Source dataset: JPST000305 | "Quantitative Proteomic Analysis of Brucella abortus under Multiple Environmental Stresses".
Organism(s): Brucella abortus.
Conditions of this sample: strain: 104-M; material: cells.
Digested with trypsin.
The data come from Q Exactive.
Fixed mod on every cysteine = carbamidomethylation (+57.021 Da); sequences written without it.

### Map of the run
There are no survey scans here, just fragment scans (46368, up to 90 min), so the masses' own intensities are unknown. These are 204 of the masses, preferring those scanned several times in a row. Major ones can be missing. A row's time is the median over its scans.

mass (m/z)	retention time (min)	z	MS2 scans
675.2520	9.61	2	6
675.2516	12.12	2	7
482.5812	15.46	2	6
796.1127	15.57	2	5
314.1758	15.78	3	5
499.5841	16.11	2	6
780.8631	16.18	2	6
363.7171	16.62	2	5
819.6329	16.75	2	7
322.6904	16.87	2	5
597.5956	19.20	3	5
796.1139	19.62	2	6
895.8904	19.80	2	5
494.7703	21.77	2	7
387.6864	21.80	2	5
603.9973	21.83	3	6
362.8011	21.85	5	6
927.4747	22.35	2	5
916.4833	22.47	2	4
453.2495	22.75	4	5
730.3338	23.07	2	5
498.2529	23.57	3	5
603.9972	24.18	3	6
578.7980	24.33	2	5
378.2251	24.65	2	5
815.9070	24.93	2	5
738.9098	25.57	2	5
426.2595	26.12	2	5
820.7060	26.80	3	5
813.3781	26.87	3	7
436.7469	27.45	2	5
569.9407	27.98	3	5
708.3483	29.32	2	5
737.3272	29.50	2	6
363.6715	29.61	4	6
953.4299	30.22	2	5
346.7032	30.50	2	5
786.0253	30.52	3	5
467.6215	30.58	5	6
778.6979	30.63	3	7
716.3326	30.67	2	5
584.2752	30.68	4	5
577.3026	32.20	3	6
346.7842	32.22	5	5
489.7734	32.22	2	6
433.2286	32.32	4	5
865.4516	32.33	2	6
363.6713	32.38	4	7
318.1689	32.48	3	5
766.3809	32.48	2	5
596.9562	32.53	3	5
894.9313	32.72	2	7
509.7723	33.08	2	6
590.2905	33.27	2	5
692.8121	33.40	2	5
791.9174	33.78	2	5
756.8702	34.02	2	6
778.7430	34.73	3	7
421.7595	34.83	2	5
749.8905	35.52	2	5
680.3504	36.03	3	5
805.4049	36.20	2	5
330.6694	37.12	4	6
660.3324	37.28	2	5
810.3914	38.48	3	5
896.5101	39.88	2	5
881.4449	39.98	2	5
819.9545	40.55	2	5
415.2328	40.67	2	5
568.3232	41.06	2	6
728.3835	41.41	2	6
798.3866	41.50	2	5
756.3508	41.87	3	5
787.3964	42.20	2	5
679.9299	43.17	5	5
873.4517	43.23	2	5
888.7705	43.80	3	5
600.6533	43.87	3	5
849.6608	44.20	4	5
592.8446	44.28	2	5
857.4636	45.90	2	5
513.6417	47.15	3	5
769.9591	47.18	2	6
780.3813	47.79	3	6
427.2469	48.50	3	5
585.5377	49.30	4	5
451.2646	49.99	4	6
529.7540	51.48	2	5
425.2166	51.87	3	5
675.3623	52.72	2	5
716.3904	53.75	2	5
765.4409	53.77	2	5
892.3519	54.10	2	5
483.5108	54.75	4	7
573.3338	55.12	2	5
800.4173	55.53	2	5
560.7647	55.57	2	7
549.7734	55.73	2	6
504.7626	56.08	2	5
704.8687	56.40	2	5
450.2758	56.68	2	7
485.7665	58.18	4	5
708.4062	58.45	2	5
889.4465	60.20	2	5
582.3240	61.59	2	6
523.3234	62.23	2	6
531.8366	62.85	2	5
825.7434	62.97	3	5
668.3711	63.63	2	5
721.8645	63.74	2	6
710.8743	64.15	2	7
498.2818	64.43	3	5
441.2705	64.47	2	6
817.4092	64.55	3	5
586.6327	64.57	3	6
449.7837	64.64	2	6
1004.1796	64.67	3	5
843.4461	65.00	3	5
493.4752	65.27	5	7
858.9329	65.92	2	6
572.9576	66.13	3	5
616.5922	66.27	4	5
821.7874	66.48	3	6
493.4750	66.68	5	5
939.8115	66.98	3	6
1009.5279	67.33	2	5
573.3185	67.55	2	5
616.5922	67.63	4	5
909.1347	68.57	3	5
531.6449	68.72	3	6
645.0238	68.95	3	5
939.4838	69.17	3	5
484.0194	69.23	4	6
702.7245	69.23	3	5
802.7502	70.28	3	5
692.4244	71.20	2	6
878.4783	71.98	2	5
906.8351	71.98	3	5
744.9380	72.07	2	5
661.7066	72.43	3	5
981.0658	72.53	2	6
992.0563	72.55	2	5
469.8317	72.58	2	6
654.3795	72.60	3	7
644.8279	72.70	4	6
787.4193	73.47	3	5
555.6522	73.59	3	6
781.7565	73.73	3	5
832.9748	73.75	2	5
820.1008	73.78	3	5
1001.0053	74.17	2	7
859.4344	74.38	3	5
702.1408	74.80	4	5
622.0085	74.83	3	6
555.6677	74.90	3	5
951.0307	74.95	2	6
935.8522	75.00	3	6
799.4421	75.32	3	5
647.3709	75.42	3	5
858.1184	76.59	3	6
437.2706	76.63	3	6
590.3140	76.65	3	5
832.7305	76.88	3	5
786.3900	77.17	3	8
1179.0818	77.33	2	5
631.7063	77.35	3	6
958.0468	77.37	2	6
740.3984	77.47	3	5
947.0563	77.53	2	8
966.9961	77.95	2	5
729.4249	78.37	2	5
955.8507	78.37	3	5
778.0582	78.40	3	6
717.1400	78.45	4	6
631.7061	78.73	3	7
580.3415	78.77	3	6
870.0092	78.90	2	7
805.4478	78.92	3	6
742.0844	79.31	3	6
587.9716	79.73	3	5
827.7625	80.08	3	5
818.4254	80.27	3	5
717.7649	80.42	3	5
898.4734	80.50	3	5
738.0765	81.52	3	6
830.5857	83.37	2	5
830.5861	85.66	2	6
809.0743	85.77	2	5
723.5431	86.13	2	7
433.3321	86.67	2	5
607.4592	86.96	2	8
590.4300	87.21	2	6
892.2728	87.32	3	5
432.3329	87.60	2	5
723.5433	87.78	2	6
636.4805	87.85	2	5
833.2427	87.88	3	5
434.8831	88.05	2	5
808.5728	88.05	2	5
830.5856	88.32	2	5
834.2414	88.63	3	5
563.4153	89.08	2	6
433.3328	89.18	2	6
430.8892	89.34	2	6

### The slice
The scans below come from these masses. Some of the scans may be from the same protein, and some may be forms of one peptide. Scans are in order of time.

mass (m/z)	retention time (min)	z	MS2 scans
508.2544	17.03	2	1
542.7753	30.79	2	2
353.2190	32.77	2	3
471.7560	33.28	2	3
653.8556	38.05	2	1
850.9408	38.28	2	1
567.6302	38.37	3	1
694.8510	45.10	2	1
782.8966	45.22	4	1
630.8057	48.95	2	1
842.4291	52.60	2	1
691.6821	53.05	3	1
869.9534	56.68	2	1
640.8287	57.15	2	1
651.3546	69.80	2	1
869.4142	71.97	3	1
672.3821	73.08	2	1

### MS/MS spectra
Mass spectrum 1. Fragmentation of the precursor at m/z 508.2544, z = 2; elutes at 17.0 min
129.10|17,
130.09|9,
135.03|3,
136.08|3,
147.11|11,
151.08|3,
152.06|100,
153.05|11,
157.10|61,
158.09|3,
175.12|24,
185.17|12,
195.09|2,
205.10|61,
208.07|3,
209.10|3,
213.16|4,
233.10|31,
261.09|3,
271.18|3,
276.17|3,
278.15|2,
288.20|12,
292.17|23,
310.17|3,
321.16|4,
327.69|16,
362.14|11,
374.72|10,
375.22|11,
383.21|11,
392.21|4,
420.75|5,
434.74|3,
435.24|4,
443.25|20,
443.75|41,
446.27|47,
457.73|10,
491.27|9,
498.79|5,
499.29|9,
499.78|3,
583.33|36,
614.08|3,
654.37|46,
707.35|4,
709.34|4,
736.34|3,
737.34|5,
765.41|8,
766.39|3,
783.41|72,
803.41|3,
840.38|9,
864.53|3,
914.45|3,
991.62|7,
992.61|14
Hits:
  TMEAHGLTR (secure, 99%)
Protein: Peptidase, M24 family (BruAb1_1520, Q57BY6)
Labelled peaks: y1-NH3 = 158.09, y1 = 175.12, int HG = 195.09, a2 = 205.10, int AH = 209.10, b2 = 233.10, int ME = 261.09, y2 = 276.17, y5++ = 292.17, y6++ = 327.69, b3 = 362.14, y7-H2O++ = 383.21, y7++ = 392.21, y4 = 446.27, y8++ = 457.73, y5 = 583.33, y6 = 654.37, y7-H2O = 765.41, y7-NH3 = 766.39, y7 = 783.41, y8 = 914.45

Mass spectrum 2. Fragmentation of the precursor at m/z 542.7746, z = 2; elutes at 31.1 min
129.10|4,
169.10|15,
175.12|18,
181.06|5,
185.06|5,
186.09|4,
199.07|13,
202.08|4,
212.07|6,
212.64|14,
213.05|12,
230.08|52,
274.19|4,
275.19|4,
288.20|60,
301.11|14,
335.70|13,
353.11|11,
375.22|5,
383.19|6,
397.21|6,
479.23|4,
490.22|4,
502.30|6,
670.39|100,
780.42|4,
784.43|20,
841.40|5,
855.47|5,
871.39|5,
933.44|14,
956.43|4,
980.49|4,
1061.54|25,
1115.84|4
Hits:
  DNANPAVDLR (secure, 99%)
Protein: Peptidase, M24 family (BruAb1_1520, Q57BY6)
Labelled peaks: int PA = 169.10, y1 = 175.12, int NA = 186.09, a2 = 202.08, b2-H2O = 212.07, b2-NH3 = 213.05, b2 = 230.08, y2 = 288.20, b3 = 301.11, y6++ = 335.70, int PAVD = 383.19, y4 = 502.30, y6 = 670.39, y7 = 784.43, y8 = 855.47

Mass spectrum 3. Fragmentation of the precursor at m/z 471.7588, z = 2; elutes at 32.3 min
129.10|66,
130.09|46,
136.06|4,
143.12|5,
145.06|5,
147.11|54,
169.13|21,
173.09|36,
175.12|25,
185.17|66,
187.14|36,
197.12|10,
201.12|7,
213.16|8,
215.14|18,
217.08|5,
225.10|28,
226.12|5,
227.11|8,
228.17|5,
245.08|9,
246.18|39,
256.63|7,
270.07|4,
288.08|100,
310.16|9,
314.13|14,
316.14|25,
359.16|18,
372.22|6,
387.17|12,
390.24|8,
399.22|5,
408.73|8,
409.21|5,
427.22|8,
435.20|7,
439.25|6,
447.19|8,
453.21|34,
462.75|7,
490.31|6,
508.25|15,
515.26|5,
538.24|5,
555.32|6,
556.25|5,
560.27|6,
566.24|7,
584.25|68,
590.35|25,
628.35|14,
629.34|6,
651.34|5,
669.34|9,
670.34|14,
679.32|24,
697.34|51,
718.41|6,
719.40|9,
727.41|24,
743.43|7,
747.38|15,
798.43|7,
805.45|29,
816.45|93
Hits:
  HSLDMIVK (secure, 99%)
Protein: Peptidase, M24 family (BruAb1_1520, Q57BY6)
Labelled peaks: y1-H2O = 129.10, y1-NH3 = 130.09, y1 = 147.11, b2 = 225.10, y2-H2O = 228.17, y2 = 246.18, b4-H2O = 435.20, int SLDM = 447.19, b4 = 453.21, prec-H2O++ = 462.75, y4 = 490.31, a5 = 556.25, b5-H2O = 566.24, b5 = 584.25, a6 = 669.34, b6-H2O = 679.32, b6 = 697.34, y6 = 718.41, y7 = 805.45

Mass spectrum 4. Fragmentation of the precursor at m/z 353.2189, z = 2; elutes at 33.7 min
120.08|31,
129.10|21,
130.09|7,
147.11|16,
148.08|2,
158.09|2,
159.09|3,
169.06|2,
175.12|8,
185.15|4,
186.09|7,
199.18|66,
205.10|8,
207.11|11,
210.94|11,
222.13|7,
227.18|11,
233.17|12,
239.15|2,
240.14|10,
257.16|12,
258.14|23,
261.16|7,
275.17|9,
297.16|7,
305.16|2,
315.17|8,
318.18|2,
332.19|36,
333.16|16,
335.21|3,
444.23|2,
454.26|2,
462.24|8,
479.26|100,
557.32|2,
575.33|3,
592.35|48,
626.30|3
Hits: no peptide assigned

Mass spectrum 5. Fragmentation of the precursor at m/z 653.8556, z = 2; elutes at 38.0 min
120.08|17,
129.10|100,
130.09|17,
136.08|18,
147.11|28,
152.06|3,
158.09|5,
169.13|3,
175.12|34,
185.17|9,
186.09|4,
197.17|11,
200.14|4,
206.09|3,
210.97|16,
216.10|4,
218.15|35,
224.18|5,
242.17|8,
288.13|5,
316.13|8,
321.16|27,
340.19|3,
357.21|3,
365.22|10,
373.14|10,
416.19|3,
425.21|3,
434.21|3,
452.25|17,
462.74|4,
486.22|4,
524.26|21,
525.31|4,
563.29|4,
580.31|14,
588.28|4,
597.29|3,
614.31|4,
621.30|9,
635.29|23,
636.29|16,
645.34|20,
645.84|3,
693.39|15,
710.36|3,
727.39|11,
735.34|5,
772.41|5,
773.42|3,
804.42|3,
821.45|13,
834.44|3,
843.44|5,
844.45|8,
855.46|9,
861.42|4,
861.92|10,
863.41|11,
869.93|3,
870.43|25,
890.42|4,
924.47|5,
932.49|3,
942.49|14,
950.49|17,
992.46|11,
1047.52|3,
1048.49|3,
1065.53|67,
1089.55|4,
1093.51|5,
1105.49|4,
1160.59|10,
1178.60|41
Hits:
  KLDEQLQSFAK (secure, 99%)
Protein: Peptidase, M24 family (BruAb1_1520, Q57BY6)
Labelled peaks: immonium F = 120.08, y1-H2O = 129.10, y1-NH3 = 130.09, y1 = 147.11, y2-H2O = 200.14, int QS = 216.10, y2 = 218.15, b2-H2O = 224.18, b3-NH3 = 340.19, b3 = 357.21, y3 = 365.22, int DEQ = 373.14, y4 = 452.25, b8-H2O++ = 462.74, int LDEQ = 486.22, y9-H2O++ = 524.26, y5-NH3 = 563.29, y5 = 580.31, b5-NH3 = 597.29, b5 = 614.31, prec-NH3++ = 645.34, y6 = 693.39, b6-NH3 = 710.36, b6 = 727.39, y7-NH3 = 804.42, y7 = 821.45, b7 = 855.46, b8-H2O = 924.47, y8-H2O = 932.49, b8 = 942.49, y8 = 950.49, y9-H2O = 1047.52, y9-NH3 = 1048.49, y9 = 1065.53, b9 = 1089.55, b10 = 1160.59, y10 = 1178.60

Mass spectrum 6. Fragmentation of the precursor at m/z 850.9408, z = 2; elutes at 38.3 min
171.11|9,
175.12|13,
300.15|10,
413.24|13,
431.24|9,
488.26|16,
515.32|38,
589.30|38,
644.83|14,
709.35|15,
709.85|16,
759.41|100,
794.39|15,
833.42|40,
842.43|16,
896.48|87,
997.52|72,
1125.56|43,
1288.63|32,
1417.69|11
Hits:
  IGIEYQTHGLTGANAR (secure, 99%)
Protein: Peptidase, M24 family (BruAb1_1520, Q57BY6)
Labelled peaks: b2 = 171.11, y1 = 175.12, int GIE = 300.15, b4 = 413.24, y4 = 431.24, y5 = 488.26, y6 = 589.30, y12++ = 644.83, y13++ = 709.35, y13++ isotope = 709.85, y8 = 759.41, y15++ = 794.39, prec-NH3++ = 842.43, y9 = 896.48, y10 = 997.52, y11 = 1125.56, y12 = 1288.63, y13 = 1417.69

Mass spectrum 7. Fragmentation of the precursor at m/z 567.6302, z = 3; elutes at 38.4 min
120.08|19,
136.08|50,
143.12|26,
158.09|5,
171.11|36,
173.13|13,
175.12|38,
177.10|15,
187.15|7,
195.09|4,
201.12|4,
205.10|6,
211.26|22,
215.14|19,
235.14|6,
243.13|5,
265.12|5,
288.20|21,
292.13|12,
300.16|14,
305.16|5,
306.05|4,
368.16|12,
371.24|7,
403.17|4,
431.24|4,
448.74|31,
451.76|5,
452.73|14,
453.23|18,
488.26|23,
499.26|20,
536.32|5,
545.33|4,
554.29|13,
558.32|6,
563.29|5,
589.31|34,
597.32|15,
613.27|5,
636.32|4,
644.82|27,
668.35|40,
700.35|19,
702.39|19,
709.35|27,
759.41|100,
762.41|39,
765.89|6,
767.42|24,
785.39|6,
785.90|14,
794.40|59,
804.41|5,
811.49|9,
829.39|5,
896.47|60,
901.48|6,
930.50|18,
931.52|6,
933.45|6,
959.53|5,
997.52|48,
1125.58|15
The same neutral mass as scan 6, in a different charge state and at about the same time. Shared peaks include scan 6's y6, y8, y9, y10, y11, y12++, y13++ and y15++.
Hits:
  IGIEYQTHGLTGANAR (secure, 99%)
Protein: Peptidase, M24 family (BruAb1_1520, Q57BY6)
Labelled peaks: immonium Y = 136.08, a2 = 143.12, y1-NH3 = 158.09, b2 = 171.11, y1 = 175.12, int LT-CO = 187.15, int HG = 195.09, int LT = 215.14, int IE = 243.13, int YQ = 292.13, int GIE = 300.16, y4 = 431.24, y9++ = 448.74, y5 = 488.26, y10++ = 499.26, y11-H2O++ = 554.29, y11++ = 563.29, y6 = 589.31, y12-NH3++ = 636.32, y12++ = 644.82, y13-H2O++ = 700.35, y7 = 702.39, y13++ = 709.35, y8 = 759.41, y14++ = 765.89, y15-H2O++ = 785.39, y15++ = 794.40, y9 = 896.47, y10 = 997.52, y11 = 1125.58

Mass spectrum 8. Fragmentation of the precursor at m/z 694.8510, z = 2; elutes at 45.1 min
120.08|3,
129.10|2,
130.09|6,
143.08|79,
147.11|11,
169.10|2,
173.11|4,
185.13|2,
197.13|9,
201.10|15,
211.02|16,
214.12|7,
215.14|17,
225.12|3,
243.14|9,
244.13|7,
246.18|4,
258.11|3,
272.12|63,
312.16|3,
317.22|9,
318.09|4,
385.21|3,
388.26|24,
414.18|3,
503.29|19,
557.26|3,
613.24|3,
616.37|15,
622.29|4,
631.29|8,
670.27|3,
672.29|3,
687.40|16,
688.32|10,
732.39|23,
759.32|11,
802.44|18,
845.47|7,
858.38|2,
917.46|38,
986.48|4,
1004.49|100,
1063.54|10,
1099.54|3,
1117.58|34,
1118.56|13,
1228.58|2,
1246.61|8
Hits:
  AAELSDDALDAAVK (secure, 99%)
Protein: Peptidase, M24 family (BruAb1_1520, Q57BY6)
Labelled peaks: y1-H2O = 129.10, y1-NH3 = 130.09, b2 = 143.08, y1 = 147.11, int AL = 185.13, int EL-CO = 215.14, int EL-H2O = 225.12, int EL = 243.14, a3 = 244.13, y2 = 246.18, int DAA = 258.11, b3 = 272.12, y3 = 317.22, int SDD = 318.09, b4 = 385.21, y4 = 388.26, y5 = 503.29, y6 = 616.37, y7 = 687.40, y8 = 802.44, y9 = 917.46, y10-H2O = 986.48, y10 = 1004.49, y11 = 1117.58, y12 = 1246.61
Further peaks fit a co-eluting peptide: AAALSMIPTSTGAAK (2+, m/z 695.38): b3 = 214.12, y8 = 732.39, y9 = 845.47, y11 = 1063.54

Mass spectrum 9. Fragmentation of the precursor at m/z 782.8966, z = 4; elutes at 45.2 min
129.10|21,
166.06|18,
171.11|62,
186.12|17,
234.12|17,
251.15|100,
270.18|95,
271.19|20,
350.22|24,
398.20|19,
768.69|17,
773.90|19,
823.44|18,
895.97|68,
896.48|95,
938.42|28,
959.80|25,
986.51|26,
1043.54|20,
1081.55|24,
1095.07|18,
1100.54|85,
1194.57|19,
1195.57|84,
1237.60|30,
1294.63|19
Hits: unknown
A peptide near this m/z would explain some peaks: IHVEQCGNPDGKPVIMIHGGPGGGITPTMR (4+, m/z 782.14): b2 = 251.15, b3 = 350.22, b8 = 938.42, y10 = 986.51, y12 = 1100.54, y13 = 1237.60

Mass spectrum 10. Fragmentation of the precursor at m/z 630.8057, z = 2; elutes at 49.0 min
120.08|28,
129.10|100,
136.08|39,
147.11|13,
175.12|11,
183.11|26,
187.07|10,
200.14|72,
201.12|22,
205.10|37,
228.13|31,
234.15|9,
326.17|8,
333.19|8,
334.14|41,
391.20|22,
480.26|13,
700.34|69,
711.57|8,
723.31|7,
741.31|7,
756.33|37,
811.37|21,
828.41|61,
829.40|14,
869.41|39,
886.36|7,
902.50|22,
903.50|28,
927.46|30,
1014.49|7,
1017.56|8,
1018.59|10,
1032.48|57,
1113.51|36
Hits: unidentified

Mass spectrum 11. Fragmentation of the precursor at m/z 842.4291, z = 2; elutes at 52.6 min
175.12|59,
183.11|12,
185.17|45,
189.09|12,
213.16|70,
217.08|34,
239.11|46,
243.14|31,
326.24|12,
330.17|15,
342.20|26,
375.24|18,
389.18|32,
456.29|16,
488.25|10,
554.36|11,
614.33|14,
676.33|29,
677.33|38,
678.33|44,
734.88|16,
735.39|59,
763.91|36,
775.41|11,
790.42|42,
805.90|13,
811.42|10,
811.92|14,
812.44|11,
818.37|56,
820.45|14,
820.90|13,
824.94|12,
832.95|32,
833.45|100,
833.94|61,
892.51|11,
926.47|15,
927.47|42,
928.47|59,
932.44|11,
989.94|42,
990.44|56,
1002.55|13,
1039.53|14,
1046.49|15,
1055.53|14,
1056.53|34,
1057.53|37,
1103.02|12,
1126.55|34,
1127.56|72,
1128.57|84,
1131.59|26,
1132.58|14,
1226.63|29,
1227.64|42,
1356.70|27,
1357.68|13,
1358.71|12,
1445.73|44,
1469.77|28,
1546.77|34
Hits:
  HTSNIENIVVWTDR (secure, 99%)
Protein: Peptidase, M24 family (BruAb1_1520, Q57BY6)
Labelled peaks: y1 = 175.12, b2 = 239.11, y10-NH3++ = 614.33, y5 = 676.33, y6 = 775.41, y8 = 1002.55, y9 = 1131.59, y10-H2O = 1226.63, y10-NH3 = 1227.64, y11 = 1358.71, y12 = 1445.73, y13 = 1546.77

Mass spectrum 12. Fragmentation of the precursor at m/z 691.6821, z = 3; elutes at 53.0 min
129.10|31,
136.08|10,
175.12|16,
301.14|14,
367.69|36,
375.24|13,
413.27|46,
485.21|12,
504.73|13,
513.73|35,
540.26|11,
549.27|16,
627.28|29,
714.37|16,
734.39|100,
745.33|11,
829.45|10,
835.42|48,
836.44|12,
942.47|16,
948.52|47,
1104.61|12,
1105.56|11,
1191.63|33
Hits: unknown

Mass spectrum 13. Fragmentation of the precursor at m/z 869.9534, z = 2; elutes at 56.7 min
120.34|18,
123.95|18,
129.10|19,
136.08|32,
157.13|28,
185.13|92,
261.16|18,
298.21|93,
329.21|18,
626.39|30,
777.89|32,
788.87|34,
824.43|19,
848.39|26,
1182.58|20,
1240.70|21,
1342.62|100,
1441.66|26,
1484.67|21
Hits:
  IALAANSCWFKSKDK (uncertain, 60%)
Protein: Hypothetical lipoprotein (BruAb1_0851, Q57DR7), if the peptide is right
Labelled peaks: y1-H2O = 129.10, a2 = 157.13, b2 = 185.13, b3 = 298.21, y13++ = 777.89, y12 = 1441.66

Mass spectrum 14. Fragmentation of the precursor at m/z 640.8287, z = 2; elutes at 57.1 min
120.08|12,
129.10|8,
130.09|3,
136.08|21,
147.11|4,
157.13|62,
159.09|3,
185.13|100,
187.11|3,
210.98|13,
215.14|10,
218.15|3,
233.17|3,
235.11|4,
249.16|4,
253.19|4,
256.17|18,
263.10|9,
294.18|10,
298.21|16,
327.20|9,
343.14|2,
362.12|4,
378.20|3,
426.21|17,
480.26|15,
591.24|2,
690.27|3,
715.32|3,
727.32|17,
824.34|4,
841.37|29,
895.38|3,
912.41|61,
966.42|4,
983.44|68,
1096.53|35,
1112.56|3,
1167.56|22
Hits:
  IALAANSCWFK (secure, 99%)
Protein: Hypothetical lipoprotein (BruAb1_0851, Q57DR7)
Labelled peaks: immonium F = 120.08, y1-H2O = 129.10, y1-NH3 = 130.09, y1 = 147.11, a2 = 157.13, immonium W = 159.09, b2 = 185.13, int ALA = 256.17, y2 = 294.18, b3 = 298.21, int ALAA = 327.20, int NSC = 362.12, y3 = 480.26, y5 = 727.32, y6-NH3 = 824.34, y6 = 841.37, y7-NH3 = 895.38, y7 = 912.41, y8-NH3 = 966.42, y8 = 983.44, y9 = 1096.53, y10 = 1167.56

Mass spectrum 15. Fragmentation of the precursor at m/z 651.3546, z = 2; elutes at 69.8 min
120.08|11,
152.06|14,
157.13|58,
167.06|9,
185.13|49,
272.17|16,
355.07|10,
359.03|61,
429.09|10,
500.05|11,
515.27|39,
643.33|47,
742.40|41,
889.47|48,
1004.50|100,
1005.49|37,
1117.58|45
Hits:
  ALIDFVQGWPR (secure, 99%)
Protein: Tyrosine specific protein phosphatases domain-containing protein (BruAb1_0682, Q57E77)
Labelled peaks: immonium F = 120.08, a2 = 157.13, b2 = 185.13, y2 = 272.17, y4 = 515.27, y5 = 643.33, y6 = 742.40, y7 = 889.47, y8 = 1004.50, y9 = 1117.58

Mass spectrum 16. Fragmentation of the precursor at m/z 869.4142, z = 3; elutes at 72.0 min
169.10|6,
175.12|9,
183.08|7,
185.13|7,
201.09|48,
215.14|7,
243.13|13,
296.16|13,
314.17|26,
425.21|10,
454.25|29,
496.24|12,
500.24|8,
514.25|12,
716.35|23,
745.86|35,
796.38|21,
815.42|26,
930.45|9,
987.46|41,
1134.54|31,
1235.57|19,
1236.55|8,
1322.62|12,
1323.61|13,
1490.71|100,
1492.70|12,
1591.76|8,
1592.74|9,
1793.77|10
Hits:
  EALEAVEAAMTPASTFGDVFDAHAR (secure, 99%)
Protein: Peptidase, M24 family (BruAb1_1520, Q57BY6)
Labelled peaks: int PA = 169.10, y1 = 175.12, b2-H2O = 183.08, int AL = 185.13, b2 = 201.09, int LE-CO = 215.14, int LE = 243.13, b3-H2O = 296.16, b3 = 314.17, b4-H2O = 425.21, y4 = 454.25, b5-H2O = 496.24, b5 = 514.25, y6 = 716.35, y14++ = 745.86, y15++ = 796.38, y7 = 815.42, y8 = 930.45, y9 = 987.46, y10 = 1134.54, y11 = 1235.57, y12 = 1322.62, y12 isotope = 1323.61, y14 = 1490.71, y15 = 1591.76

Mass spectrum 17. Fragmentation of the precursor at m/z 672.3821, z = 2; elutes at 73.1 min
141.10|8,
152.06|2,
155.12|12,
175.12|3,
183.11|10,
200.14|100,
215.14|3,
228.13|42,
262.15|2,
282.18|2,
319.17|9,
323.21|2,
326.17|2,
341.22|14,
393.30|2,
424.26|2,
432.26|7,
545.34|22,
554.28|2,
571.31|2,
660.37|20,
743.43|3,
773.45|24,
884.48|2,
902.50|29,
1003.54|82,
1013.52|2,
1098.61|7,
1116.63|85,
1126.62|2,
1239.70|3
Hits:
  NILTELDLLGSR (secure, 99%)
Protein: Peptidase, M24 family (BruAb1_1520, Q57BY6)
Labelled peaks: y1 = 175.12, a2 = 200.14, int LT = 215.14, b2 = 228.13, y2 = 262.15, y3 = 319.17, b3-H2O = 323.21, b3 = 341.22, b4-H2O = 424.26, y4 = 432.26, y5 = 545.34, b5-NH3 = 554.28, b5 = 571.31, y6 = 660.37, y7 = 773.45, y8-H2O = 884.48, y8 = 902.50, y9 = 1003.54, y10-H2O = 1098.61, y10 = 1116.63

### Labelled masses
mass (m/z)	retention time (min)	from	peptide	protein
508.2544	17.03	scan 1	TMEAHGLTR	Peptidase, M24 family (Q57BY6)
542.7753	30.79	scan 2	DNANPAVDLR	Peptidase, M24 family (Q57BY6)
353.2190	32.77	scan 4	unlabelled	-
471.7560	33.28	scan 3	HSLDMIVK	Peptidase, M24 family (Q57BY6)
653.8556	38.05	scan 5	KLDEQLQSFAK	Peptidase, M24 family (Q57BY6)
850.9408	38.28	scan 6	IGIEYQTHGLTGANAR	Peptidase, M24 family (Q57BY6)
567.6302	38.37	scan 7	IGIEYQTHGLTGANAR	Peptidase, M24 family (Q57BY6)
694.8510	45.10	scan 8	AAELSDDALDAAVK	Peptidase, M24 family (Q57BY6)
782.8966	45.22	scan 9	unlabelled	-
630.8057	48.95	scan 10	unlabelled	-
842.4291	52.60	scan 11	HTSNIENIVVWTDR	Peptidase, M24 family (Q57BY6)
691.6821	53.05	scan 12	unlabelled	-
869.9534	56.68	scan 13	IALAANSCWFKSKDK (uncertain)	Hypothetical lipoprotein (Q57DR7), if the peptide is right
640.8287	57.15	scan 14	IALAANSCWFK	Hypothetical lipoprotein (Q57DR7)
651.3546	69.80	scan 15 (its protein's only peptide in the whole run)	ALIDFVQGWPR	Tyrosine specific protein phosphatases domain-containing protein (Q57E77) (rests on one peptide)
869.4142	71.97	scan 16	EALEAVEAAMTPASTFGDVFDAHAR	Peptidase, M24 family (Q57BY6)
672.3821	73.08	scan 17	NILTELDLLGSR	Peptidase, M24 family (Q57BY6)

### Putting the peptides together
- Scans 1, 2, 3, 5, 6, 7, 8, 11, 16 and 17: 9 peptides of Peptidase, M24 family (BruAb1_1520, Q57BY6). These scans cover residues 76-138, 164-177, 271-304 and 376-383 of its 383 residues.